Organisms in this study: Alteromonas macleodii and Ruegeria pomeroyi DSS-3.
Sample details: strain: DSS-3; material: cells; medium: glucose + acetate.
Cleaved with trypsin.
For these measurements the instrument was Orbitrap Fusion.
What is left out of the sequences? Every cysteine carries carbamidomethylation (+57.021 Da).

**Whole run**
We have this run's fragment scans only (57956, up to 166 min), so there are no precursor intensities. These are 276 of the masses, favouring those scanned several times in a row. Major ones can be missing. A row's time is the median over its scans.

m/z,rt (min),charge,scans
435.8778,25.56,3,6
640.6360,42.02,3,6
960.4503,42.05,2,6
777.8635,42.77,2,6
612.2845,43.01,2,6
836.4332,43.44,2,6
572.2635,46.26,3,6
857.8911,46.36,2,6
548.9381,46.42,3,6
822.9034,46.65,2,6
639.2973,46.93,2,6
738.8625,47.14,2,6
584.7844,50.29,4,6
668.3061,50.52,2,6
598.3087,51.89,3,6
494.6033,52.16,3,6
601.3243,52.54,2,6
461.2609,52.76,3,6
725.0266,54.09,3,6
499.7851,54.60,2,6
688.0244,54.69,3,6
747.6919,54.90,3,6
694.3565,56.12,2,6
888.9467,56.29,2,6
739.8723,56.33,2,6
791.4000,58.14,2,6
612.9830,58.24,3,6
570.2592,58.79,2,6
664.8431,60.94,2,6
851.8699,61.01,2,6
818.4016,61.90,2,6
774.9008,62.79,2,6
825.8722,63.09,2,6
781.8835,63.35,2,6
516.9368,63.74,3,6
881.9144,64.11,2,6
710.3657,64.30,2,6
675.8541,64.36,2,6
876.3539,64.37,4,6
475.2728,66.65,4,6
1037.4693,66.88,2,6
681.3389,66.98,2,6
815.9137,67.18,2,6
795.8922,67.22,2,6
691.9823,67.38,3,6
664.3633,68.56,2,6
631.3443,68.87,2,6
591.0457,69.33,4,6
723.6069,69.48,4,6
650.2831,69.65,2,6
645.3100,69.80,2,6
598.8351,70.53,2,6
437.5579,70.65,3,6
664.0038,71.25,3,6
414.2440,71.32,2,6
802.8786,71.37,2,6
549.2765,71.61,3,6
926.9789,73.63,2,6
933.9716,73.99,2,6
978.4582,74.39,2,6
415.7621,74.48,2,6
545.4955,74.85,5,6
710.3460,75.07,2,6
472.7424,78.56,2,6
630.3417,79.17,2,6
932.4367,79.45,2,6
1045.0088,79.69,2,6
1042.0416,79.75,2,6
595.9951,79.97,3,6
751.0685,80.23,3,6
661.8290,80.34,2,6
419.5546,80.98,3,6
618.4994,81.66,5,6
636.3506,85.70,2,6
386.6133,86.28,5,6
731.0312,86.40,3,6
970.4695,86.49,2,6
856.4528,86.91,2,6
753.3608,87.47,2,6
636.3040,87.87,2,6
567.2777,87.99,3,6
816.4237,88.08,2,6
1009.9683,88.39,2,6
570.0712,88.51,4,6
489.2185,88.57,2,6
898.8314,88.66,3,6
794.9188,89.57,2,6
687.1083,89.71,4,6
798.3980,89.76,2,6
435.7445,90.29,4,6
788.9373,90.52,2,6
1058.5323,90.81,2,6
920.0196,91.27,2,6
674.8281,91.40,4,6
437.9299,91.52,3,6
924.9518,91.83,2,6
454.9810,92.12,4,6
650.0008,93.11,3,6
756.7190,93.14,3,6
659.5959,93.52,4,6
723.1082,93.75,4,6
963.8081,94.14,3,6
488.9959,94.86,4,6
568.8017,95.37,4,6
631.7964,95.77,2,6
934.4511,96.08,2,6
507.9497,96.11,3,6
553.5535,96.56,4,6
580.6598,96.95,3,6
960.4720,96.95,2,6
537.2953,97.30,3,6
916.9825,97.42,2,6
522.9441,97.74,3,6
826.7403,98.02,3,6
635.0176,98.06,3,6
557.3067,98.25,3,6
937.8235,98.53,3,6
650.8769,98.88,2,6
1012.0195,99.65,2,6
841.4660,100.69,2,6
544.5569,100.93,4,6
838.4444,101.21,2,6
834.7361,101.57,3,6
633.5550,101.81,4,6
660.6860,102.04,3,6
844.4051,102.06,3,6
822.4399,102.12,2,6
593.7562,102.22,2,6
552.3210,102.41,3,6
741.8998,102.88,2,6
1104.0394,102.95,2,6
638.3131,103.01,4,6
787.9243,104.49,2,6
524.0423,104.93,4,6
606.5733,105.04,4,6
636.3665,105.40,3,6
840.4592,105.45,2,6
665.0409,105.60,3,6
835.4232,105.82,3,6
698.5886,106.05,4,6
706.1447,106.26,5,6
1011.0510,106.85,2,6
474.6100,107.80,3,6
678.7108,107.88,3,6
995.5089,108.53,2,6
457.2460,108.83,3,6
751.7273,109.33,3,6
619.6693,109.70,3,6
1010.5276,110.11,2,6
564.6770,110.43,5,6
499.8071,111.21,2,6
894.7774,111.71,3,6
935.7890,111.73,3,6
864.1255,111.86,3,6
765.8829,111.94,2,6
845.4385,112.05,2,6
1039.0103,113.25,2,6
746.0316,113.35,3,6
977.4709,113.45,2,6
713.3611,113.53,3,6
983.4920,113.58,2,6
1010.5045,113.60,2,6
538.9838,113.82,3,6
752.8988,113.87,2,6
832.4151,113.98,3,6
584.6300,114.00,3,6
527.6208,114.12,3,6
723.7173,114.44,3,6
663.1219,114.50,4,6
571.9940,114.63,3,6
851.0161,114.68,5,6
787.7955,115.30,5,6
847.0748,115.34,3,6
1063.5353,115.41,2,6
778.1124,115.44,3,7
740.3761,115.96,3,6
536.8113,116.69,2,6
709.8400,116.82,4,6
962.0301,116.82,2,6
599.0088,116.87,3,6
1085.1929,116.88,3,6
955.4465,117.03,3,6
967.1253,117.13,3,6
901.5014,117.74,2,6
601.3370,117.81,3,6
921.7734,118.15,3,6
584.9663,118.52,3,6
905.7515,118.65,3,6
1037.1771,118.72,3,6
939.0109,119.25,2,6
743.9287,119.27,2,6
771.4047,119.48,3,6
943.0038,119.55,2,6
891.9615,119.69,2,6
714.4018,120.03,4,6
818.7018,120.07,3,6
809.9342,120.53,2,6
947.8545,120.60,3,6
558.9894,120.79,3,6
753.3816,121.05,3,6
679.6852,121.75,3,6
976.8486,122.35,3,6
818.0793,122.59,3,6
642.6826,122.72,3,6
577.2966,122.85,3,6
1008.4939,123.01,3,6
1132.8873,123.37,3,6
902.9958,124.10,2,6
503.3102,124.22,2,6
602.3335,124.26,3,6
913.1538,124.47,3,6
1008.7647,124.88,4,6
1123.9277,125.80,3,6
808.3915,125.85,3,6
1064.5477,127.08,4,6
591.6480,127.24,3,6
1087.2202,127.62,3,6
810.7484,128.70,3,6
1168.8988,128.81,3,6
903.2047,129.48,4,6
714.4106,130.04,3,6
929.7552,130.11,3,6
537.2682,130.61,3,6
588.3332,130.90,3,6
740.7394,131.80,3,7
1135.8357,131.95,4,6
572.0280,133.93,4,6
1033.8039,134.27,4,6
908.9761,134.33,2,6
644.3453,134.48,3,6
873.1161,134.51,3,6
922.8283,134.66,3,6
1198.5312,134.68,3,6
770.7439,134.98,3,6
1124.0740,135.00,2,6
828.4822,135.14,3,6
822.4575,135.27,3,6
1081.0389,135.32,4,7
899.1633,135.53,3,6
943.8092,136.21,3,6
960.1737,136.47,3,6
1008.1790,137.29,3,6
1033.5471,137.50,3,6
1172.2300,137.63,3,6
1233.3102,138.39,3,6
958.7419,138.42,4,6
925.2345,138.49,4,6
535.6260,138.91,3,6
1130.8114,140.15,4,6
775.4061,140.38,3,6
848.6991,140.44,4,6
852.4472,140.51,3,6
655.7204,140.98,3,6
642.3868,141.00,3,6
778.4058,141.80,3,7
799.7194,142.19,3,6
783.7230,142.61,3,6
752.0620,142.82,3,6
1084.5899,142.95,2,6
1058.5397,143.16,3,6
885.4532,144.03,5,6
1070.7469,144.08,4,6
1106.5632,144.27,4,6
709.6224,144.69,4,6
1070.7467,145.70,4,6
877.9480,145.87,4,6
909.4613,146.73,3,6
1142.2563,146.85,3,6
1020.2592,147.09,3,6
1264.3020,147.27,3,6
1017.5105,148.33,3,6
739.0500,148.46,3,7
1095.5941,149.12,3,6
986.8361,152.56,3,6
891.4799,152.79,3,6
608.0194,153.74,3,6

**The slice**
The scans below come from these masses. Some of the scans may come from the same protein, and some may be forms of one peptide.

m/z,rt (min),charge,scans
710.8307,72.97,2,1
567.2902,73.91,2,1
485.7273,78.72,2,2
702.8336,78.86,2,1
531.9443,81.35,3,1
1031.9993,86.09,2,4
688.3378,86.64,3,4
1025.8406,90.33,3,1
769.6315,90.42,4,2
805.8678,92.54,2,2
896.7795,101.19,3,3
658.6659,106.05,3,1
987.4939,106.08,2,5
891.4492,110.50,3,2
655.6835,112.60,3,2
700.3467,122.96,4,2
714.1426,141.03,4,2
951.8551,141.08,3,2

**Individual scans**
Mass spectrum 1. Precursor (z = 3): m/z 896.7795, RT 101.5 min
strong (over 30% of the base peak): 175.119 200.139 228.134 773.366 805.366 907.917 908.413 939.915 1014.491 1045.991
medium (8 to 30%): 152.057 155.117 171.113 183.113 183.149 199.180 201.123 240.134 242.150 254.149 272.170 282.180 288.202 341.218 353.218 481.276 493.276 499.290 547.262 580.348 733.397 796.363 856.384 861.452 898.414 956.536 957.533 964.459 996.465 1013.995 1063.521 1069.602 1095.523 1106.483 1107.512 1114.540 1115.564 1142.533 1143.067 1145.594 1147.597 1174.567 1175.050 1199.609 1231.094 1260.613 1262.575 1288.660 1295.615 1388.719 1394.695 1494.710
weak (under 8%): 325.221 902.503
Explained peaks:
m/z 171.113: int(LG)
m/z 175.119: y_1
m/z 183.113: int(TV-H2O)
m/z 200.139: a_2
m/z 201.123: int(TV)
m/z 228.134: b_2
m/z 272.170: y_2
m/z 341.218: b_3
m/z 481.276: b_5-H2O
m/z 499.290: b_5
m/z 580.348: b_6-H2O
m/z 773.366: y_13-CH4SO++
m/z 796.363: y_13-H2O++
m/z 805.366: y_13++
m/z 907.917: y_16-CH4SO++
m/z 908.413: y_16-CH4SO++ M+1
m/z 939.915: y_16++
m/z 964.459: y_17-CH4SO++
m/z 996.465: y_17++
m/z 1013.995: y_18-CH4SO++
m/z 1014.491: y_18-CH4SO++ M+1
m/z 1045.991: y_18++
m/z 1063.521: y_19-CH4SO++
m/z 1095.523: y_19++
m/z 1143.067: b_21-H2O++
m/z 1174.567: y_21++
m/z 1231.094: y_22++
m/z 1288.660: b_13-NH3
Candidate: NILGTVVLPGDPEYDTDRM(+15.99)LSNPR - good
From: Oxidoreductase, FAD-binding protein (SPOA0208, Q5LL21)

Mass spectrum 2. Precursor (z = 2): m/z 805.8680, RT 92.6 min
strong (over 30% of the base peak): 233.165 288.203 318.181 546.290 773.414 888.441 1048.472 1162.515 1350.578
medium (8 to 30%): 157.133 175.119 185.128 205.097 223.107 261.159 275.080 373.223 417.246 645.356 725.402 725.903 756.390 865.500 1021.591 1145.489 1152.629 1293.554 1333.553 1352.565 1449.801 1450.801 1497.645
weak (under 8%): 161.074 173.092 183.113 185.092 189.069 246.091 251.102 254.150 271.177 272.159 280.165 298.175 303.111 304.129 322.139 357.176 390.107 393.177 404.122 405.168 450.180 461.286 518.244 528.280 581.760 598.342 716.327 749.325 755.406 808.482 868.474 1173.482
Explained peaks:
m/z 161.074: int(GM-CO)
m/z 175.119: y_1
m/z 189.069: int(GM)
m/z 205.097: int(FG)
m/z 233.165: a_2
m/z 246.091: int(MN)
m/z 261.159: b_2
m/z 271.177: y_2-NH3
m/z 275.080: int(NC)
m/z 288.203: y_2
m/z 303.111: int(GMN)
m/z 318.181: b_3
m/z 357.176: int(QVE)
m/z 390.107: int(NCD)
m/z 404.122: int(CDQ)
m/z 417.246: y_3
m/z 450.180: int(FGMN)
m/z 528.280: y_4-H2O
m/z 546.290: y_4
m/z 581.760: y_9++
m/z 645.356: y_5
m/z 749.325: y_12++
m/z 755.406: y_6-H2O
m/z 756.390: y_6-NH3
m/z 773.414: y_6
m/z 888.441: y_7
m/z 1048.472: y_8
m/z 1145.489: y_9-NH3
m/z 1162.515: y_9
m/z 1293.554: y_10
m/z 1333.553: y_11-NH3
m/z 1350.578: y_11
m/z 1497.645: y_12
Candidate: IFGMNCDQVEEIR - firm
From: Oxidoreductase, FAD-binding protein (SPOA0208, Q5LL21)
Probable second peptide in the scan: IASYATAGLDPSIMGVGPIHASRK, 3+, precursor 804.76. Ions: b_2 185.128, b_3 272.159, y_5 598.342, y_7 808.482, y_8 865.500, y_10 1021.591, y_11 1152.629, y_14 1449.801

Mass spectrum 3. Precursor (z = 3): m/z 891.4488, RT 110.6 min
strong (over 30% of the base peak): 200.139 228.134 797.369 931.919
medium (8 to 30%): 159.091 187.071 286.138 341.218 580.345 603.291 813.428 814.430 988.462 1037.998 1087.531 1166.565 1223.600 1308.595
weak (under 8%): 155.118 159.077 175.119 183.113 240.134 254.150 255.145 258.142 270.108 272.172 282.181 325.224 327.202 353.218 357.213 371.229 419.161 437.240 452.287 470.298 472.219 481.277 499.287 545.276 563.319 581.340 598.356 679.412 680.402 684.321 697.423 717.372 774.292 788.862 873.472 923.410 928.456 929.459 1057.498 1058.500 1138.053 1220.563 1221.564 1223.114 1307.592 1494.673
Against scan 1, this peptide measures about 15.99 Da lighter. Recurring here: scan 1's b_2, b_3, b_5, y_1 and y_2. Shifted by that mass, divided by the ion's charge: that scan's y_13++ to 797.369, y_16++ to 931.919, y_17++ to 988.462, y_18++ to 1037.998, y_19++ to 1087.531.
Explained peaks:
m/z 159.077: int(GT)
m/z 175.119: y_1
m/z 200.139: a_2
m/z 228.134: b_2
m/z 240.134: int(GTV-H2O)
m/z 255.145: y_2-NH3
m/z 258.142: int(GTV)
m/z 270.108: int(PGD)
m/z 272.172: y_2
m/z 341.218: b_3
m/z 357.213: int(GTVV)
m/z 371.229: int(LGTV)
m/z 437.240: y_7++
m/z 481.277: b_5-H2O
m/z 499.287: b_5
m/z 545.276: y_9++
m/z 580.345: b_6-H2O
m/z 598.356: b_6
m/z 679.412: b_7-H2O
m/z 680.402: b_7-NH3
m/z 684.321: y_11++
m/z 697.423: b_7
m/z 717.372: y_6
m/z 788.862: y_13-NH3++
m/z 797.369: y_13++
m/z 873.472: y_7
m/z 923.410: y_16-NH3++
m/z 931.919: y_16++
m/z 988.462: y_17++
m/z 1037.998: y_18++
m/z 1087.531: y_19++
m/z 1138.053: y_20++
m/z 1166.565: y_21++
m/z 1223.114: y_22++
Candidate: NILGTVVLPGDPEYDTDRMLSNPR - firm
From: Oxidoreductase, FAD-binding protein (SPOA0208, Q5LL21)

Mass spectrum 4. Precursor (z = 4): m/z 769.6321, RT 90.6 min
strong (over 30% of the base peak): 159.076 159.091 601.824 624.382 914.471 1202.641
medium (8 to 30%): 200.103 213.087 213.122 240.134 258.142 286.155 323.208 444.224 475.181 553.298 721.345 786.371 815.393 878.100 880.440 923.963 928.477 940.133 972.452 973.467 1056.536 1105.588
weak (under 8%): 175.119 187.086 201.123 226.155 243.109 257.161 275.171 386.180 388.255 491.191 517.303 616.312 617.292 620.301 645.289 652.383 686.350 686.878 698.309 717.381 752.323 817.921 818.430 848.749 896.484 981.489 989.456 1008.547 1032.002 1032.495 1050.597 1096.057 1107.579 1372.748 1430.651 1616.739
Explained peaks:
m/z 159.076: b_2
m/z 159.091: W immonium
m/z 200.103: int(AQ)
m/z 213.087: int(DP)
m/z 226.155: int(PK)
m/z 240.134: b_3-H2O
m/z 243.109: int(QN)
m/z 257.161: y_2-H2O
m/z 258.142: b_3
m/z 275.171: y_2
m/z 286.155: int(VW)
m/z 323.208: int(PPK)
m/z 386.180: int(WAQ)
m/z 388.255: y_3
m/z 444.224: b_4
m/z 475.181: int(DPDF)
m/z 517.303: y_4
m/z 553.298: y_9++
m/z 601.824: y_10++
m/z 616.312: y_16+++
m/z 645.289: int(PDFDGL)
m/z 686.350: int(PPKYAE)
m/z 686.878: y_12++
m/z 717.381: y_6
m/z 721.345: b_13++
m/z 817.921: y_14++
m/z 878.100: y_23+++
m/z 880.440: y_7
m/z 923.963: y_16++
m/z 940.133: y_24+++
m/z 1032.002: y_18++
m/z 1032.495: y_18++ M+1
m/z 1096.057: y_19++
m/z 1105.588: y_9
m/z 1202.641: y_10
m/z 1372.748: y_12
Candidate: SAVWAQNQKTDPDFDGLPPKYAEELQK - firm
From: Oxidoreductase, FAD-binding protein (SPOA0208, Q5LL21)

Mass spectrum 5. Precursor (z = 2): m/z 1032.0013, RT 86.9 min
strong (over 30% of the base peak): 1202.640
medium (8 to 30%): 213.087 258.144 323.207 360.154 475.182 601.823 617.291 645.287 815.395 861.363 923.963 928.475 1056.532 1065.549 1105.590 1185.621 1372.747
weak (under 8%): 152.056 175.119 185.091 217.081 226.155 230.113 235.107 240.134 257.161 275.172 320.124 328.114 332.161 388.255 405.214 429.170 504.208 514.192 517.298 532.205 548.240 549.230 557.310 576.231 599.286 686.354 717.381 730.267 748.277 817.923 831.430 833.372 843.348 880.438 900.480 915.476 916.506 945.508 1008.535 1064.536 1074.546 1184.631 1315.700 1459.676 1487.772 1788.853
Compared with scan 4, this peptide measures about 1012.51 Da lighter. Shared peaks include scan 4's y_6, y_7, y_9, y_10, y_10++, y_12, y_14++ and y_16++.
Explained peaks:
m/z 185.091: int(DP-CO)
m/z 213.087: int(DP)
m/z 217.081: b_2
m/z 226.155: int(PK)
m/z 235.107: int(YA)
m/z 257.161: y_2-H2O
m/z 258.144: y_2-NH3
m/z 275.172: y_2
m/z 320.124: int(FDG)
m/z 323.207: int(PPK)
m/z 328.114: int(DPD)
m/z 360.154: int(PDF)
m/z 388.255: y_3
m/z 475.182: int(DPDF)
m/z 517.298: y_4
m/z 532.205: int(PDFDG)
m/z 557.310: int(PPKYA)
m/z 576.231: b_5
m/z 601.823: y_10++
m/z 645.287: int(PDFDGL)
m/z 686.354: int(PPKYAE)
m/z 717.381: y_6
m/z 730.267: b_7-H2O
m/z 748.277: b_7
m/z 817.923: y_14++
m/z 833.372: a_8
m/z 843.348: b_8-H2O
m/z 861.363: b_8
m/z 880.438: y_7
m/z 923.963: y_16++
m/z 1008.535: y_8
m/z 1105.590: y_9
m/z 1184.631: y_10-H2O
m/z 1185.621: y_10-NH3
m/z 1202.640: y_10
m/z 1372.747: y_12
m/z 1487.772: y_13
Candidate: TDPDFDGLPPKYAEELQK - firm
From: Oxidoreductase, FAD-binding protein (SPOA0208, Q5LL21)

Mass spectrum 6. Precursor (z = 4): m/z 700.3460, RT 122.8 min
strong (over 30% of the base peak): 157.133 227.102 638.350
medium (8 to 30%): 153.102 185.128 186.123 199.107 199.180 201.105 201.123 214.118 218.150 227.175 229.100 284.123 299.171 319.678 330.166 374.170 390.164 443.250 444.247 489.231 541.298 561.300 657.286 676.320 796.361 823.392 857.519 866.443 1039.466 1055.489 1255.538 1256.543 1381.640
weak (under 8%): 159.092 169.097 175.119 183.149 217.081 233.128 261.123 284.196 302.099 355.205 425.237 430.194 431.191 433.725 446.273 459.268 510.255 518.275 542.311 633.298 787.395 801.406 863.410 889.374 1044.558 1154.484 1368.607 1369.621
Explained peaks:
m/z 199.180: a_2
m/z 201.123: y_2-NH3
m/z 218.150: y_2
m/z 227.175: b_2
m/z 284.123: int(PAD)
m/z 319.678: y_6++
m/z 330.166: y_3-NH3
m/z 374.170: int(PEF)
m/z 390.164: int(EPY)
m/z 431.191: int(FPAD)
m/z 433.725: y_8++
m/z 443.250: int(LLSE)
m/z 444.247: y_4
m/z 489.231: int(PYEV)
m/z 541.298: y_5
m/z 638.350: y_6
m/z 657.286: int(PEFPAD)
m/z 866.443: y_8
m/z 1044.558: b_9
m/z 1381.640: y_13
Candidate: ILLSEPYEVPEFPADMTPMPPPEAK - good
From: Oxidoreductase, FAD-binding protein (SPOA0208, Q5LL21)

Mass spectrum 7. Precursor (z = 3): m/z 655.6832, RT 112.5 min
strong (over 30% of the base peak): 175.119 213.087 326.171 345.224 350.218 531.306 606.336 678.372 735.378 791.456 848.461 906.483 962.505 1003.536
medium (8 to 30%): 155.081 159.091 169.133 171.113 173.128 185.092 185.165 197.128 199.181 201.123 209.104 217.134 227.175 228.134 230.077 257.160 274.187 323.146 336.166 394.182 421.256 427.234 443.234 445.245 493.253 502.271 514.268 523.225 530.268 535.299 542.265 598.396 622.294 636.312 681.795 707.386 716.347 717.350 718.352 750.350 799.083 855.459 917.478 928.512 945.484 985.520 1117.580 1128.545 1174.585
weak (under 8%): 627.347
Explained peaks:
m/z 159.091: W immonium
m/z 171.113: int(AV)
m/z 175.119: y_1
m/z 185.092: int(PD-CO)
m/z 185.165: a_2
m/z 209.104: int(HA)
m/z 213.087: int(PD)
m/z 228.134: int(LN)
m/z 257.160: y_2-NH3
m/z 274.187: y_2
m/z 323.146: int(HAN)
m/z 326.171: int(PDL)
m/z 345.224: y_3
m/z 350.218: b_3
m/z 394.182: int(HANA)
m/z 421.256: b_4
m/z 502.271: y_8++
m/z 531.306: y_4
m/z 535.299: b_5
m/z 606.336: b_6
m/z 678.372: y_5
m/z 707.386: a_7
m/z 718.352: b_7-NH3
m/z 735.378: b_7
m/z 791.456: y_6
m/z 848.461: b_8
m/z 906.483: y_7
m/z 917.478: y_16-H2O++
m/z 945.484: b_9-NH3
m/z 962.505: b_9
m/z 985.520: y_8-H2O
m/z 1003.536: y_8
m/z 1117.580: y_9
m/z 1174.585: b_11
Candidate: IVHANAELNPDLFWAVR - firm
From: Oxidoreductase, FAD-binding protein (SPOA0208, Q5LL21)

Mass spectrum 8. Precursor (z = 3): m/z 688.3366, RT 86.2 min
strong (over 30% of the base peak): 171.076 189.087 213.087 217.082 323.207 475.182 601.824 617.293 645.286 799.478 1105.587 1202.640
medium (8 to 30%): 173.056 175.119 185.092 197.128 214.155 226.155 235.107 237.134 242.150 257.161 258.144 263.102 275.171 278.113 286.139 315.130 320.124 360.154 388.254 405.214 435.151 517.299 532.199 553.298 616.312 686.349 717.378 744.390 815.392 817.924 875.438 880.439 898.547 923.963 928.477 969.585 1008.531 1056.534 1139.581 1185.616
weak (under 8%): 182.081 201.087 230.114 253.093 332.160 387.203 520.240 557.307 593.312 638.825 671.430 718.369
The same neutral mass as scan 5, at another charge. Recurring here: that scan's y_6, y_7, y_8, y_9, y_10, y_10++, y_14++ and y_16++.
Explained peaks:
m/z 173.056: int(DG)
m/z 185.092: int(DP-CO)
m/z 189.087: a_2
m/z 201.087: int(AE)
m/z 213.087: int(DP)
m/z 214.155: int(LQ-CO)
m/z 217.082: b_2
m/z 226.155: int(PK)
m/z 235.107: int(YA)
m/z 242.150: int(LQ)
m/z 257.161: y_2-H2O
m/z 258.144: y_2-NH3
m/z 263.102: int(DF)
m/z 275.171: y_2
m/z 286.139: a_3
m/z 320.124: int(FDG)
m/z 323.207: int(PPK)
m/z 360.154: int(PDF)
m/z 388.254: y_3
m/z 435.151: int(DFDG)
m/z 475.182: int(DPDF)
m/z 517.299: y_4
m/z 532.199: int(PDFDG)
m/z 553.298: y_9++
m/z 557.307: int(PPKYA)
m/z 593.312: y_10-NH3++
m/z 601.824: y_10++
m/z 616.312: y_16+++
m/z 645.286: int(PDFDGL)
m/z 686.349: int(PPKYAE)
m/z 717.378: y_6
m/z 744.390: y_13++
m/z 817.924: y_14++
m/z 875.438: y_15++
m/z 880.439: y_7
m/z 923.963: y_16++
m/z 1008.531: y_8
m/z 1105.587: y_9
m/z 1185.616: y_10-NH3
m/z 1202.640: y_10
Candidate: TDPDFDGLPPKYAEELQK - firm
From: Oxidoreductase, FAD-binding protein (SPOA0208, Q5LL21)

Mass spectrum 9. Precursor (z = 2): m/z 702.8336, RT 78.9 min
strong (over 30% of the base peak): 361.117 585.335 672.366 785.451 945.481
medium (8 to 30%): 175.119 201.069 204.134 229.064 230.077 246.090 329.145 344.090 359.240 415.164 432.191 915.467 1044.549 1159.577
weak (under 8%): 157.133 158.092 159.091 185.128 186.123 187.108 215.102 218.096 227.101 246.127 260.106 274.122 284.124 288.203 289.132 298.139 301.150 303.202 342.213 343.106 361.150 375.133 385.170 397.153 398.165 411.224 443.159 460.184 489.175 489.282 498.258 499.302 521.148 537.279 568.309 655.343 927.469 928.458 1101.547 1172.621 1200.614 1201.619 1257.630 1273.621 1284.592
Explained peaks:
m/z 157.133: int(AL-CO)
m/z 158.092: y_1-NH3
m/z 175.119: y_1
m/z 185.128: int(AL)
m/z 187.108: int(DV-CO)
m/z 215.102: int(DV)
m/z 218.096: a_2
m/z 227.101: int(PE)
m/z 229.064: b_2-NH3
m/z 230.077: int(ND)
m/z 246.090: b_2
m/z 246.127: int(CI-CO)
m/z 260.106: int(VC)
m/z 274.122: int(CI)
m/z 288.203: y_2
m/z 298.139: int(PEA)
m/z 329.145: int(NDV)
m/z 342.213: y_3-NH3
m/z 343.106: b_3-H2O
m/z 344.090: b_3-NH3
m/z 359.240: y_3
m/z 361.117: b_3
m/z 375.133: int(DVC)
m/z 385.170: int(SPEA)
m/z 411.224: int(PEAL)
m/z 432.191: a_4
m/z 443.159: b_4-NH3
m/z 460.184: b_4
m/z 489.175: int(NDVC)
m/z 568.309: y_5-NH3
m/z 585.335: y_5
m/z 655.343: y_6-NH3
m/z 672.366: y_6
m/z 785.451: y_7
m/z 927.469: y_8-H2O
m/z 928.458: y_8-NH3
m/z 945.481: y_8
m/z 1044.549: y_9
m/z 1159.577: y_10
m/z 1273.621: y_11
Candidate: MNDVCISPEALR - firm
From: Oxidoreductase, FAD-binding protein (SPOA0208, Q5LL21)

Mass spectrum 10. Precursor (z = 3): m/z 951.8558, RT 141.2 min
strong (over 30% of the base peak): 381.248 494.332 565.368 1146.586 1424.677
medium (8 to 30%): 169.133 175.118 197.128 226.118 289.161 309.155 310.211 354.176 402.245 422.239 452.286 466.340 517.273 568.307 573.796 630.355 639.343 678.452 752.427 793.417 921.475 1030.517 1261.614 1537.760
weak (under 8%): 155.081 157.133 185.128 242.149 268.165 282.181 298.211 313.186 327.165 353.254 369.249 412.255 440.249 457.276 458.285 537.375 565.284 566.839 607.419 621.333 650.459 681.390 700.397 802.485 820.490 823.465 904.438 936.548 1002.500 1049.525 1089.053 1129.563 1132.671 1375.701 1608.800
Explained peaks:
m/z 155.081: int(PG)
m/z 157.133: a_2
m/z 169.133: int(PV-CO)
m/z 175.118: y_1
m/z 185.128: b_2
m/z 197.128: int(PV)
m/z 226.118: int(PQ)
m/z 242.149: int(LQ)
m/z 282.181: b_3
m/z 289.161: y_2
m/z 298.211: int(LAL)
m/z 310.211: int(PVL)
m/z 313.186: int(LQA)
m/z 327.165: int(PGAT)
m/z 353.254: a_4
m/z 354.176: int(PQQ)
m/z 381.248: b_4
m/z 402.245: y_3
m/z 440.249: int(PGATL)
m/z 466.340: a_5
m/z 494.332: b_5
m/z 517.273: y_4
m/z 537.375: a_6
m/z 565.284: y_9-NH3++
m/z 565.368: b_6
m/z 568.307: int(PGATLQ)
m/z 573.796: y_9++
m/z 630.355: y_5
m/z 650.459: a_7
m/z 678.452: b_7
m/z 793.417: y_6
m/z 921.475: y_7
m/z 1049.525: y_8
m/z 1129.563: y_9-NH3
m/z 1146.586: y_9
m/z 1261.614: y_10
m/z 1424.677: y_11
m/z 1537.760: y_12
m/z 1608.800: y_13
Candidate: LAPVLALPGATLQAIYDPQQYIDLNR - tentative; else LAPVLALPGATLQALYDPQQYIDLNR - tentative
These differ only by I and L, which have the same mass.
From: Oxidoreductase, FAD-binding protein (SPOA0208, Q5LL21)
Probable second peptide in the scan: AVPADGLAAAIEAEVTPYLACAPGAVASAK, 3+, precursor 952.15. Ions: b_3 268.165, y_8 700.397, y_11 1002.500, y_14 1375.701

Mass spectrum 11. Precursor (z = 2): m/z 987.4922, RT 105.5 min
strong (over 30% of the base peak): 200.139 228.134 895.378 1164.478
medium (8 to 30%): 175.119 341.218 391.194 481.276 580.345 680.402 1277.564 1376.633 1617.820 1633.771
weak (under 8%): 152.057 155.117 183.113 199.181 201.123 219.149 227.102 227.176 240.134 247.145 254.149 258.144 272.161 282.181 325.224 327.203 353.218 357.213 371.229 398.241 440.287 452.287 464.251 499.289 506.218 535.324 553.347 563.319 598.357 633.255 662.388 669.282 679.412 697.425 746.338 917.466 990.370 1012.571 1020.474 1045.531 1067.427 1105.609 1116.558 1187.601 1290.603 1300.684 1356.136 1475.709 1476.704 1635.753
Relative to scan 3, the neutral mass is about 698.35 Da lighter. Shared peaks include that scan's b_2, b_3, b_5, b_6, b_7 and y_1.
Explained peaks:
m/z 175.119: y_1
m/z 183.113: int(TV-H2O)
m/z 199.181: int(IL-CO)
m/z 200.139: a_2
m/z 201.123: int(TV)
m/z 227.102: int(PE)
m/z 227.176: int(IL)
m/z 228.134: b_2
m/z 240.134: int(GTV-H2O)
m/z 254.149: int(LGT-H2O)
m/z 258.144: int(GTV)
m/z 272.161: int(LGT)
m/z 341.218: b_3
m/z 357.213: int(GTVV)
m/z 371.229: int(LGTV)
m/z 391.194: y_3
m/z 398.241: b_4
m/z 481.276: b_5-H2O
m/z 499.289: b_5
m/z 506.218: y_4
m/z 580.345: b_6-H2O
m/z 598.357: b_6
m/z 669.282: y_5
m/z 679.412: b_7-H2O
m/z 680.402: b_7-NH3
m/z 697.425: b_7
m/z 895.378: y_7
m/z 1067.427: y_9
m/z 1164.478: y_10
m/z 1277.564: y_11
m/z 1376.633: y_12
m/z 1475.709: y_13
m/z 1476.704: y_13 M+1
m/z 1633.771: y_15
Candidate: NILGTVVLPGDPEYDTDR - firm
From: Oxidoreductase, FAD-binding protein (SPOA0208, Q5LL21)

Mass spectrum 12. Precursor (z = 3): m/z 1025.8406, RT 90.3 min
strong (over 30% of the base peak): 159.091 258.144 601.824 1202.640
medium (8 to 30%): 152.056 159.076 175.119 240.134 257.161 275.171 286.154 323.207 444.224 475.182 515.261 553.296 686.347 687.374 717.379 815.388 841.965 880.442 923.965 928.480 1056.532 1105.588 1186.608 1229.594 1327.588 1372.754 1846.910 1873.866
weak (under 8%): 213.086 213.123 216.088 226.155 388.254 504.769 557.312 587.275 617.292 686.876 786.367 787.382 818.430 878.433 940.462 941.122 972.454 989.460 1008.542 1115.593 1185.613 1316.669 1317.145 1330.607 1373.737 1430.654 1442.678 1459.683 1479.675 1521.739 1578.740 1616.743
Same neutral mass as scan 4, at another charge and at about the same time. Recurring here: that scan's y_7, y_9, y_9++, y_10, y_10++, y_12, y_12++ and y_16++.
Explained peaks:
m/z 159.076: b_2
m/z 159.091: W immonium
m/z 213.086: int(DP)
m/z 226.155: int(PK)
m/z 240.134: b_3-H2O
m/z 257.161: y_2-H2O
m/z 258.144: b_3
m/z 275.171: y_2
m/z 286.154: int(VW)
m/z 323.207: int(PPK)
m/z 388.254: y_3
m/z 444.224: b_4
m/z 475.182: int(DPDF)
m/z 504.769: y_8++
m/z 515.261: b_5
m/z 553.296: y_9++
m/z 557.312: int(PPKYA)
m/z 601.824: y_10++
m/z 686.347: int(PPKYAE)
m/z 686.876: y_12++
m/z 687.374: y_12++ M+1
m/z 717.379: y_6
m/z 786.367: b_14-NH3++
m/z 880.442: y_7
m/z 923.965: y_16++
m/z 1008.542: y_8
m/z 1105.588: y_9
m/z 1185.613: y_10-NH3
m/z 1186.608: y_10-NH3 M+1
m/z 1202.640: y_10
m/z 1229.594: b_11
m/z 1372.754: y_12
m/z 1846.910: y_16
m/z 1873.866: b_17
Candidate: SAVWAQNQKTDPDFDGLPPKYAEELQK - firm
From: Oxidoreductase, FAD-binding protein (SPOA0208, Q5LL21)

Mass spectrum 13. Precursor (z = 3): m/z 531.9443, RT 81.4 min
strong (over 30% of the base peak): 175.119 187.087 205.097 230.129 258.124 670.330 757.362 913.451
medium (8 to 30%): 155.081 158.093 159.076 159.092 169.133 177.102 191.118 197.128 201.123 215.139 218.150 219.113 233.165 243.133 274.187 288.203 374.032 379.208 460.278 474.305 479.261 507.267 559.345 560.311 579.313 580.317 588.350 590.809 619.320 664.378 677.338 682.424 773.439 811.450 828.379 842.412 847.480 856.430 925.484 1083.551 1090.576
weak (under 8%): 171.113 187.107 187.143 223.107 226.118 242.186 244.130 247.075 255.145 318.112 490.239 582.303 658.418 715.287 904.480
Explained peaks:
m/z 159.092: W immonium
m/z 201.123: y_2-NH3
m/z 218.150: y_2
m/z 230.129: a_2
m/z 258.124: b_2
m/z 479.261: y_4
m/z 590.809: y_11++
m/z 619.320: y_12++
m/z 664.378: y_6
m/z 811.450: y_7
m/z 925.484: y_8
m/z 1083.551: y_10
Candidate: AWVGPGTNFGKFNAK - firm
From: Oxidoreductase, FAD-binding protein (SPOA0208, Q5LL21)
Probable second peptide in the scan: FGVSYQGFR, 2+, precursor 530.76. Ions: y_1 175.119, b_2 205.097, y_3 379.208, y_4 507.267, y_5 670.330, y_6 757.362, y_7 856.430, y_8 913.451

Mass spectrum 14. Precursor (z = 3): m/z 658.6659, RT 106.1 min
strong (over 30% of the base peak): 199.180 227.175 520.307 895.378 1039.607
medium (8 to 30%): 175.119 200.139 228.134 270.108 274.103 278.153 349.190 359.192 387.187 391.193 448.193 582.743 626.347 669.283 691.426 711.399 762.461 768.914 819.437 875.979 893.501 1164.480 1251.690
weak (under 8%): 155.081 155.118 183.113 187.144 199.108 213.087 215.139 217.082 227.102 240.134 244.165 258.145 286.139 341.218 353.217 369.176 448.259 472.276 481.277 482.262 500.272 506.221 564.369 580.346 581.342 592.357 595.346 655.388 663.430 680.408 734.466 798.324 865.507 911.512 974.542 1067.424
The same neutral mass as scan 11, at another charge. Shared peaks include that scan's b_3, y_1, y_3, y_4, y_5, y_7, y_9 and y_10.
Explained peaks:
m/z 175.119: y_1
m/z 200.139: a_2
m/z 228.134: b_2
m/z 240.134: int(GTV-H2O)
m/z 258.145: int(GTV)
m/z 270.108: int(PGD)
m/z 341.218: b_3
m/z 391.193: y_3
m/z 448.193: y_7++
m/z 481.277: b_5-H2O
m/z 482.262: b_5-NH3
m/z 506.221: y_4
m/z 580.346: b_6-H2O
m/z 582.743: y_10++
m/z 669.283: y_5
m/z 798.324: y_6
m/z 895.378: y_7
m/z 1067.424: y_9
m/z 1164.480: y_10
Candidate: NILGTVVLPGDPEYDTDR - firm
From: Oxidoreductase, FAD-binding protein (SPOA0208, Q5LL21)

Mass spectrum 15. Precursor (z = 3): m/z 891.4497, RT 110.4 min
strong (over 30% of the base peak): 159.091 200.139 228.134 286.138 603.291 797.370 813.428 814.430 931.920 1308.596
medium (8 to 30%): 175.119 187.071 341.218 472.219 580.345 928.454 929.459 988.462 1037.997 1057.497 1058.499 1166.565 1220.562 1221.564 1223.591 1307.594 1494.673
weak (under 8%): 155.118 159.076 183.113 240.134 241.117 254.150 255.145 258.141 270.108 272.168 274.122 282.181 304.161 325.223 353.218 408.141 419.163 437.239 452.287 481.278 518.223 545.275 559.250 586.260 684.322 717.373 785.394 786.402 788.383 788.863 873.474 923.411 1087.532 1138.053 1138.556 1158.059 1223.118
The same precursor as scan 3 and at about the same time. Recurring here: scan 3's y_13++, y_16++, y_17++, y_18++, y_19++, y_20++, y_21++ and y_22++.
Explained peaks:
m/z 159.076: int(GT)
m/z 175.119: y_1
m/z 200.139: a_2
m/z 228.134: b_2
m/z 255.145: y_2-NH3
m/z 270.108: int(PGD)
m/z 272.168: y_2
m/z 341.218: b_3
m/z 408.141: int(EYD)
m/z 437.239: y_7++
m/z 481.278: b_5-H2O
m/z 545.275: y_9++
m/z 580.345: b_6-H2O
m/z 684.322: y_11++
m/z 717.373: y_6
m/z 788.863: y_13-NH3++
m/z 797.370: y_13++
m/z 873.474: y_7
m/z 923.411: y_16-NH3++
m/z 931.920: y_16++
m/z 988.462: y_17++
m/z 1037.997: y_18++
m/z 1087.532: y_19++
m/z 1138.053: y_20++
m/z 1138.556: y_20++ M+1
m/z 1158.059: y_21-NH3++
m/z 1166.565: y_21++
m/z 1223.118: y_22++
Candidate: NILGTVVLPGDPEYDTDRMLSNPR - firm
From: Oxidoreductase, FAD-binding protein (SPOA0208, Q5LL21)

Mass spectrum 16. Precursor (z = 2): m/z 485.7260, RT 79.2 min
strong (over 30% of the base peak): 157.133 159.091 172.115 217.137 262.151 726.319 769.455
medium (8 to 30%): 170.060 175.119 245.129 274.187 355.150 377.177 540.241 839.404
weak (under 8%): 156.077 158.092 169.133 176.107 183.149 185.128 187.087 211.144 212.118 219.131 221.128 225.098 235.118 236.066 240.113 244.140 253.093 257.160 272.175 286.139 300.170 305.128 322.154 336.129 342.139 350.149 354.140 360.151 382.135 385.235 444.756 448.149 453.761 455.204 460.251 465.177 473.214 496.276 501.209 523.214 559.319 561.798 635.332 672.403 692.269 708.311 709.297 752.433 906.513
Explained peaks:
m/z 158.092: y_1-NH3
m/z 159.091: W immonium
m/z 175.119: y_1
m/z 217.137: a_2
m/z 244.140: y_2-H2O
m/z 245.129: b_2
m/z 262.151: y_2
m/z 272.175: int(LW-CO)
m/z 300.170: int(LW)
m/z 322.154: int(WY-CO)
m/z 350.149: int(WY)
m/z 355.150: y_5-NH3++
m/z 360.151: y_3-NH3
m/z 377.177: y_3
m/z 465.177: int(WYD)
m/z 523.214: y_4-NH3
m/z 540.241: y_4
m/z 708.311: y_5-H2O
m/z 709.297: b_5
m/z 726.319: y_5
m/z 839.404: y_6
Candidate: MLWYDSR - firm
From: Oxidoreductase, FAD-binding protein (SPOA0208, Q5LL21)
Probable second peptide in the scan: AIFTDHPLVGEVR, 3+, precursor 485.26. Ions: b_2 185.128, y_2 274.187, y_4 460.251, y_5 559.319, y_6 672.403, y_7 769.455, y_8 906.513

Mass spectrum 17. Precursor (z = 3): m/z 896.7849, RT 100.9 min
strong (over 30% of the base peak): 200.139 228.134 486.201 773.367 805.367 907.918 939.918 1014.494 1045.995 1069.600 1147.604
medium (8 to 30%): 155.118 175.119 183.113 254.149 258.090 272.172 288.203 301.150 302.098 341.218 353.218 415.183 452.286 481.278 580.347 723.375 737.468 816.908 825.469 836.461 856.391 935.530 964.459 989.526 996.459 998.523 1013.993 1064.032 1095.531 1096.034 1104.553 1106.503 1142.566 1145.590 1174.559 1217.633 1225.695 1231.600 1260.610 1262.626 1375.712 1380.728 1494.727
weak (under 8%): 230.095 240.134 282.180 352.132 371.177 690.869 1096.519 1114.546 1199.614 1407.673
The same precursor as scan 1. Recurring here: scan 1's y_1, y_2, y_13++, y_16++, y_17++, y_18++, y_19++ and y_21++.
Explained peaks:
m/z 175.119: y_1
m/z 200.139: a_2
m/z 228.134: b_2
m/z 272.172: y_2
m/z 341.218: b_3
m/z 481.278: b_5-H2O
m/z 580.347: b_6-H2O
m/z 773.367: y_13-CH4SO++
m/z 805.367: y_13++
m/z 825.469: y_7-CH4SO
m/z 907.918: y_16-CH4SO++
m/z 939.918: y_16++
m/z 964.459: y_17-CH4SO++
m/z 996.459: y_17++
m/z 1013.993: y_18-CH4SO++
m/z 1014.494: y_18-CH4SO++ M+1
m/z 1045.995: y_18++
m/z 1095.531: y_19++
m/z 1096.034: y_19++ M+1
m/z 1142.566: y_21-CH4SO++
m/z 1174.559: y_21++
Candidate: NILGTVVLPGDPEYDTDRM(+15.99)LSNPR - good
From: Oxidoreductase, FAD-binding protein (SPOA0208, Q5LL21)
Probable second peptide in the scan: SAPCIDPDVISLGQYR, 2+, precursor 895.94. Ions: y_6 723.375, y_7 836.461, y_8 935.530, y_10 1147.604, y_12 1375.712

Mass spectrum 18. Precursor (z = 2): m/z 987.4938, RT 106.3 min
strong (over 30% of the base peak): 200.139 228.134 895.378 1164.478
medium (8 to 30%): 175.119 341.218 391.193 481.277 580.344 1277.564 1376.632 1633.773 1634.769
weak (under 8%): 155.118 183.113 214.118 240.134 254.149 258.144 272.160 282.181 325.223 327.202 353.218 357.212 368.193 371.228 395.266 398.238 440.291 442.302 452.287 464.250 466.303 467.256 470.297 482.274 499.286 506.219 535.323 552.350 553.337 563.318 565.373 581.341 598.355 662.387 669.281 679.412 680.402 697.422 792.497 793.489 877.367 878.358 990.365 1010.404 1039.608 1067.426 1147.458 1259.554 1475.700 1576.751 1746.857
Same neutral mass as scan 14, at another charge and at about the same time. Shared peaks include scan 14's b_3, y_1, y_3, y_4, y_5, y_7, y_9 and y_10.
Explained peaks:
m/z 175.119: y_1
m/z 200.139: a_2
m/z 228.134: b_2
m/z 240.134: int(GTV-H2O)
m/z 254.149: int(LGT-H2O)
m/z 258.144: int(GTV)
m/z 272.160: int(LGT)
m/z 341.218: b_3
m/z 357.212: int(GTVV)
m/z 371.228: int(LGTV)
m/z 391.193: y_3
m/z 398.238: b_4
m/z 481.277: b_5-H2O
m/z 499.286: b_5
m/z 506.219: y_4
m/z 580.344: b_6-H2O
m/z 598.355: b_6
m/z 669.281: y_5
m/z 679.412: b_7-H2O
m/z 680.402: b_7-NH3
m/z 697.422: b_7
m/z 792.497: b_8-H2O
m/z 877.367: y_7-H2O
m/z 878.358: y_7-NH3
m/z 895.378: y_7
m/z 1010.404: y_8
m/z 1067.426: y_9
m/z 1147.458: y_10-NH3
m/z 1164.478: y_10
m/z 1259.554: y_11-H2O
m/z 1277.564: y_11
m/z 1376.632: y_12
m/z 1475.700: y_13
m/z 1576.751: y_14
m/z 1633.773: y_15
m/z 1634.769: y_15 M+1
m/z 1746.857: y_16
Candidate: NILGTVVLPGDPEYDTDR - firm
From: Oxidoreductase, FAD-binding protein (SPOA0208, Q5LL21)

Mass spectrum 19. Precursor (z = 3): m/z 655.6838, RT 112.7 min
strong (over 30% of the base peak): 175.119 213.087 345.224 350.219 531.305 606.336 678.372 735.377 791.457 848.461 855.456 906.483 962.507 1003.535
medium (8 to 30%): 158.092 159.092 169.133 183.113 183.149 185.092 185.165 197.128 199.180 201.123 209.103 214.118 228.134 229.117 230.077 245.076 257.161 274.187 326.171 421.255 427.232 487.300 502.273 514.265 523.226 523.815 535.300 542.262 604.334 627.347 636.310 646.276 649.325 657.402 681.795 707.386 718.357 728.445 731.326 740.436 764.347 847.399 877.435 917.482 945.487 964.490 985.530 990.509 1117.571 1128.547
Same precursor as scan 7 and at about the same time. The peaks in common include scan 7's y_3, y_4, y_5, y_6, y_7, y_8, y_8++ and y_9.
Explained peaks:
m/z 158.092: y_1-NH3
m/z 159.092: W immonium
m/z 175.119: y_1
m/z 185.092: int(PD-CO)
m/z 185.165: a_2
m/z 201.123: int(DL-CO)
m/z 209.103: int(HA)
m/z 213.087: int(PD)
m/z 228.134: int(LN)
m/z 229.117: int(DL)
m/z 257.161: y_2-NH3
m/z 274.187: y_2
m/z 326.171: int(PDL)
m/z 345.224: y_3
m/z 350.219: b_3
m/z 421.255: b_4
m/z 502.273: y_8++
m/z 531.305: y_4
m/z 535.300: b_5
m/z 606.336: b_6
m/z 678.372: y_5
m/z 707.386: a_7
m/z 718.357: b_7-NH3
m/z 735.377: b_7
m/z 791.457: y_6
m/z 848.461: b_8
m/z 906.483: y_7
m/z 917.482: y_16-H2O++
m/z 945.487: b_9-NH3
m/z 962.507: b_9
m/z 985.530: y_8-H2O
m/z 1003.535: y_8
m/z 1117.571: y_9
Candidate: IVHANAELNPDLFWAVR - firm
From: Oxidoreductase, FAD-binding protein (SPOA0208, Q5LL21)

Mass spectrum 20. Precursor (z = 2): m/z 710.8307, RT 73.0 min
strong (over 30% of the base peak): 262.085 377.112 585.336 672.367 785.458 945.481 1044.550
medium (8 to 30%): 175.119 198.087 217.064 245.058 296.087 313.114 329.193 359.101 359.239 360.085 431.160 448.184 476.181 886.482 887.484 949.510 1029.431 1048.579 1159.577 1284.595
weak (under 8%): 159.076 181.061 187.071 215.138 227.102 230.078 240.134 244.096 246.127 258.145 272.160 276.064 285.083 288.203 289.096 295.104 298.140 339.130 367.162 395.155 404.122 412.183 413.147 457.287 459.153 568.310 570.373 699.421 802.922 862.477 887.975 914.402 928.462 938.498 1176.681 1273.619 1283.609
Against scan 9, the neutral mass is about 15.99 Da heavier. Shared peaks include that scan's y_3, y_5, y_6, y_7, y_8, y_9, y_10 and y_11. Shifted by that mass: scan 9's b_2 to 262.085, b_3 to 377.112, b_4 to 476.181.
Explained peaks:
m/z 175.119: y_1
m/z 198.087: b_2-CH4SO
m/z 227.102: int(PE)
m/z 230.078: int(ND)
m/z 245.058: b_2-NH3
m/z 262.085: b_2
m/z 288.203: y_2
m/z 298.140: int(PEA)
m/z 313.114: b_3-CH4SO
m/z 359.101: b_3-H2O
m/z 359.239: y_3
m/z 360.085: b_3-NH3
m/z 377.112: b_3
m/z 412.183: b_4-CH4SO
m/z 448.184: a_4
m/z 459.153: b_4-NH3
m/z 476.181: b_4
m/z 568.310: y_5-NH3
m/z 585.336: y_5
m/z 672.367: y_6
m/z 785.458: y_7
m/z 928.462: y_8-NH3
m/z 945.481: y_8
m/z 1044.550: y_9
m/z 1159.577: y_10
m/z 1273.619: y_11
Candidate: M(+15.99)NDVCISPEALR - firm
From: Oxidoreductase, FAD-binding protein (SPOA0208, Q5LL21)
Probable second peptide in the scan: SGLTGLADNQKVSYELKPGR, 3+, precursor 711.71. Ions: b_3 258.145, y_3 329.193, y_4 457.287, y_5 570.373, y_7 862.477, y_8 949.510, y_9 1048.579

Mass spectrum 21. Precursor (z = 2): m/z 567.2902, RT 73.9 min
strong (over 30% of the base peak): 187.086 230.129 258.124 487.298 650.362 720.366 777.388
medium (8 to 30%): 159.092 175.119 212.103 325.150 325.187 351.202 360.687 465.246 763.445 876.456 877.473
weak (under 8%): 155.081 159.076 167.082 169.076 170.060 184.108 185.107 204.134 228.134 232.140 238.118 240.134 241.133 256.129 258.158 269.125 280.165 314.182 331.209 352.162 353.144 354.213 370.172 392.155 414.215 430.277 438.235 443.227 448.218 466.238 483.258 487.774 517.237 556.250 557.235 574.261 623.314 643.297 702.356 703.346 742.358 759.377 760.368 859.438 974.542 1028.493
Relative to scan 13, the neutral mass is about 460.25 Da lighter. The peaks in common include that scan's b_2. Moved by the same mass, divided by the ion's charge: that scan's y_6 to 204.134 (y_2 here), y_7 to 351.202 (y_3 here), y_8 to 465.246 (y_4 here), y_10 to 623.314 (y_6 here), y_11++ to 360.687 (y_7++ here).
Explained peaks:
m/z 155.081: int(GP)
m/z 159.076: int(GT)
m/z 159.092: W immonium
m/z 204.134: y_2
m/z 212.103: int(GPG)
m/z 230.129: a_2
m/z 238.118: int(PGT-H2O)
m/z 256.129: int(PGT)
m/z 258.124: b_2
m/z 351.202: y_3
m/z 360.687: y_7++
m/z 370.172: int(PGTN)
m/z 414.215: b_4
m/z 448.218: y_4-NH3
m/z 465.246: y_4
m/z 517.237: int(PGTNF)
m/z 574.261: int(PGTNFG)
m/z 623.314: y_6
m/z 702.356: y_7-H2O
m/z 703.346: y_7-NH3
m/z 720.366: y_7
m/z 759.377: y_8-H2O
m/z 760.368: y_8-NH3
m/z 777.388: y_8
m/z 859.438: y_9-NH3
m/z 876.456: y_9
Candidate: AWVGPGTNFGK - firm
From: Oxidoreductase, FAD-binding protein (SPOA0208, Q5LL21)

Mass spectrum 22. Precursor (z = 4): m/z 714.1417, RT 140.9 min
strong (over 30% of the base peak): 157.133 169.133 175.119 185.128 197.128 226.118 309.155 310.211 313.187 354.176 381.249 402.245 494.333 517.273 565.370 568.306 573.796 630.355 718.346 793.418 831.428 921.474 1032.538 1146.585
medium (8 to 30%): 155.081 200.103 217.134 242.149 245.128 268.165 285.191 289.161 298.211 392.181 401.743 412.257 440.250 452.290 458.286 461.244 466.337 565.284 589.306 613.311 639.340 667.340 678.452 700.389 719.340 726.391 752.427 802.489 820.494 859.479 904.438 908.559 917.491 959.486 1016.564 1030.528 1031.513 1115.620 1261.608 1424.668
Explained peaks:
m/z 155.081: int(PG)
m/z 157.133: a_2
m/z 169.133: int(PV-CO)
m/z 175.119: y_1
m/z 185.128: b_2
m/z 197.128: int(PV)
m/z 200.103: int(QA)
m/z 226.118: int(PQ)
m/z 242.149: int(LQ)
m/z 268.165: int(APV)
m/z 289.161: y_2
m/z 298.211: int(LAL)
m/z 310.211: int(PVL)
m/z 313.187: int(LQA)
m/z 354.176: int(PQQ)
m/z 381.249: b_4
m/z 392.181: int(IYD)
m/z 402.245: y_3
m/z 440.250: int(PGATL)
m/z 461.244: y_7++
m/z 466.337: a_5
m/z 494.333: b_5
m/z 517.273: y_4
m/z 565.284: y_9-NH3++
m/z 565.370: b_6
m/z 568.306: int(PGATLQ)
m/z 573.796: y_9++
m/z 630.355: y_5
m/z 678.452: b_7
m/z 793.418: y_6
m/z 921.474: y_7
m/z 1146.585: y_9
m/z 1261.608: y_10
m/z 1424.668: y_11
Candidate: LAPVLALPGATLQAIYDPQQYIDLNR - tentative; else LAPVLALPGATLQALYDPQQYIDLNR - tentative
These differ only by I and L, which have the same mass.
From: Oxidoreductase, FAD-binding protein (SPOA0208, Q5LL21)

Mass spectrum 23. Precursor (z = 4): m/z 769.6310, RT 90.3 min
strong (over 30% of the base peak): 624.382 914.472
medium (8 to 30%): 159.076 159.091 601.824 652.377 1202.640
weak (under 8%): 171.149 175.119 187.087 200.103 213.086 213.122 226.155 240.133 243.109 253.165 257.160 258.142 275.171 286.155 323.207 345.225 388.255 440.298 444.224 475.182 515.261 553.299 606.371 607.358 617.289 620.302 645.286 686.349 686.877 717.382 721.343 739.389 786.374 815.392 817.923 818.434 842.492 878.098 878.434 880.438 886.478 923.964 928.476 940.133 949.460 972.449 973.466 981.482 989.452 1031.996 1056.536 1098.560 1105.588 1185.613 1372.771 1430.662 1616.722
Same precursor as scan 4 and at about the same time. Shared peaks include that scan's y_10, y_10++, y_12++, y_14++, y_16++, y_18++, y_23+++ and y_24+++.
Explained peaks:
m/z 159.076: b_2
m/z 159.091: W immonium
m/z 240.133: b_3-H2O
m/z 257.160: y_2-H2O
m/z 258.142: b_3
m/z 275.171: y_2
m/z 323.207: int(PPK)
m/z 388.255: y_3
m/z 444.224: b_4
m/z 475.182: int(DPDF)
m/z 515.261: b_5
m/z 553.299: y_9++
m/z 601.824: y_10++
m/z 645.286: int(PDFDGL)
m/z 686.349: int(PPKYAE)
m/z 686.877: y_12++
m/z 717.382: y_6
m/z 721.343: b_13++
m/z 817.923: y_14++
m/z 878.098: y_23+++
m/z 878.434: y_23+++ M+1
m/z 880.438: y_7
m/z 923.964: y_16++
m/z 940.133: y_24+++
m/z 981.482: y_17++
m/z 1031.996: y_18++
m/z 1105.588: y_9
m/z 1185.613: y_10-NH3
m/z 1202.640: y_10
Candidate: SAVWAQNQKTDPDFDGLPPKYAEELQK - firm
From: Oxidoreductase, FAD-binding protein (SPOA0208, Q5LL21)

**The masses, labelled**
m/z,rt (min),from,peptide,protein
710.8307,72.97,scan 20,M(+15.99)NDVCISPEALR,"Oxidoreductase, FAD-binding protein (Q5LL21)"
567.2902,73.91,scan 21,AWVGPGTNFGK,"Oxidoreductase, FAD-binding protein (Q5LL21)"
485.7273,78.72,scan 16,MLWYDSR,"Oxidoreductase, FAD-binding protein (Q5LL21)"
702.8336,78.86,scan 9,MNDVCISPEALR,"Oxidoreductase, FAD-binding protein (Q5LL21)"
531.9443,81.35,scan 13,AWVGPGTNFGKFNAK,"Oxidoreductase, FAD-binding protein (Q5LL21)"
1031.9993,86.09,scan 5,TDPDFDGLPPKYAEELQK,"Oxidoreductase, FAD-binding protein (Q5LL21)"
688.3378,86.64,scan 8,TDPDFDGLPPKYAEELQK,"Oxidoreductase, FAD-binding protein (Q5LL21)"
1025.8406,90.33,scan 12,SAVWAQNQKTDPDFDGLPPKYAEELQK,"Oxidoreductase, FAD-binding protein (Q5LL21)"
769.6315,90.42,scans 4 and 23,SAVWAQNQKTDPDFDGLPPKYAEELQK,"Oxidoreductase, FAD-binding protein (Q5LL21)"
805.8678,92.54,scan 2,IFGMNCDQVEEIR,"Oxidoreductase, FAD-binding protein (Q5LL21)"
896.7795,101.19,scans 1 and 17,NILGTVVLPGDPEYDTDRM(+15.99)LSNPR,"Oxidoreductase, FAD-binding protein (Q5LL21)"
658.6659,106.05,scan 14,NILGTVVLPGDPEYDTDR,"Oxidoreductase, FAD-binding protein (Q5LL21)"
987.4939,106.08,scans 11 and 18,NILGTVVLPGDPEYDTDR,"Oxidoreductase, FAD-binding protein (Q5LL21)"
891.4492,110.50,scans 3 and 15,NILGTVVLPGDPEYDTDRMLSNPR,"Oxidoreductase, FAD-binding protein (Q5LL21)"
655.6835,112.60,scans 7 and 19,IVHANAELNPDLFWAVR,"Oxidoreductase, FAD-binding protein (Q5LL21)"
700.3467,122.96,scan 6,ILLSEPYEVPEFPADMTPMPPPEAK,"Oxidoreductase, FAD-binding protein (Q5LL21)"
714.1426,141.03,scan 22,LAPVLALPGATLQAIYDPQQYIDLNR (I or L uncertain),"Oxidoreductase, FAD-binding protein (Q5LL21)"
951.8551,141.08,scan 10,LAPVLALPGATLQAIYDPQQYIDLNR (I or L uncertain),"Oxidoreductase, FAD-binding protein (Q5LL21)"

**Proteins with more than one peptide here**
- Scans 1, 2, 3, 4, 5, 6, 7, 8, 9, 10, 11, 12, 13, 14, 15, 16, 17, 18, 19, 20, 21, 22 and 23: 12 peptides of Oxidoreductase, FAD-binding protein (SPOA0208, Q5LL21). These scans cover residues 1-7, 15-65, 121-147, 180-192, 200-216 and 314-364 of its 528 residues.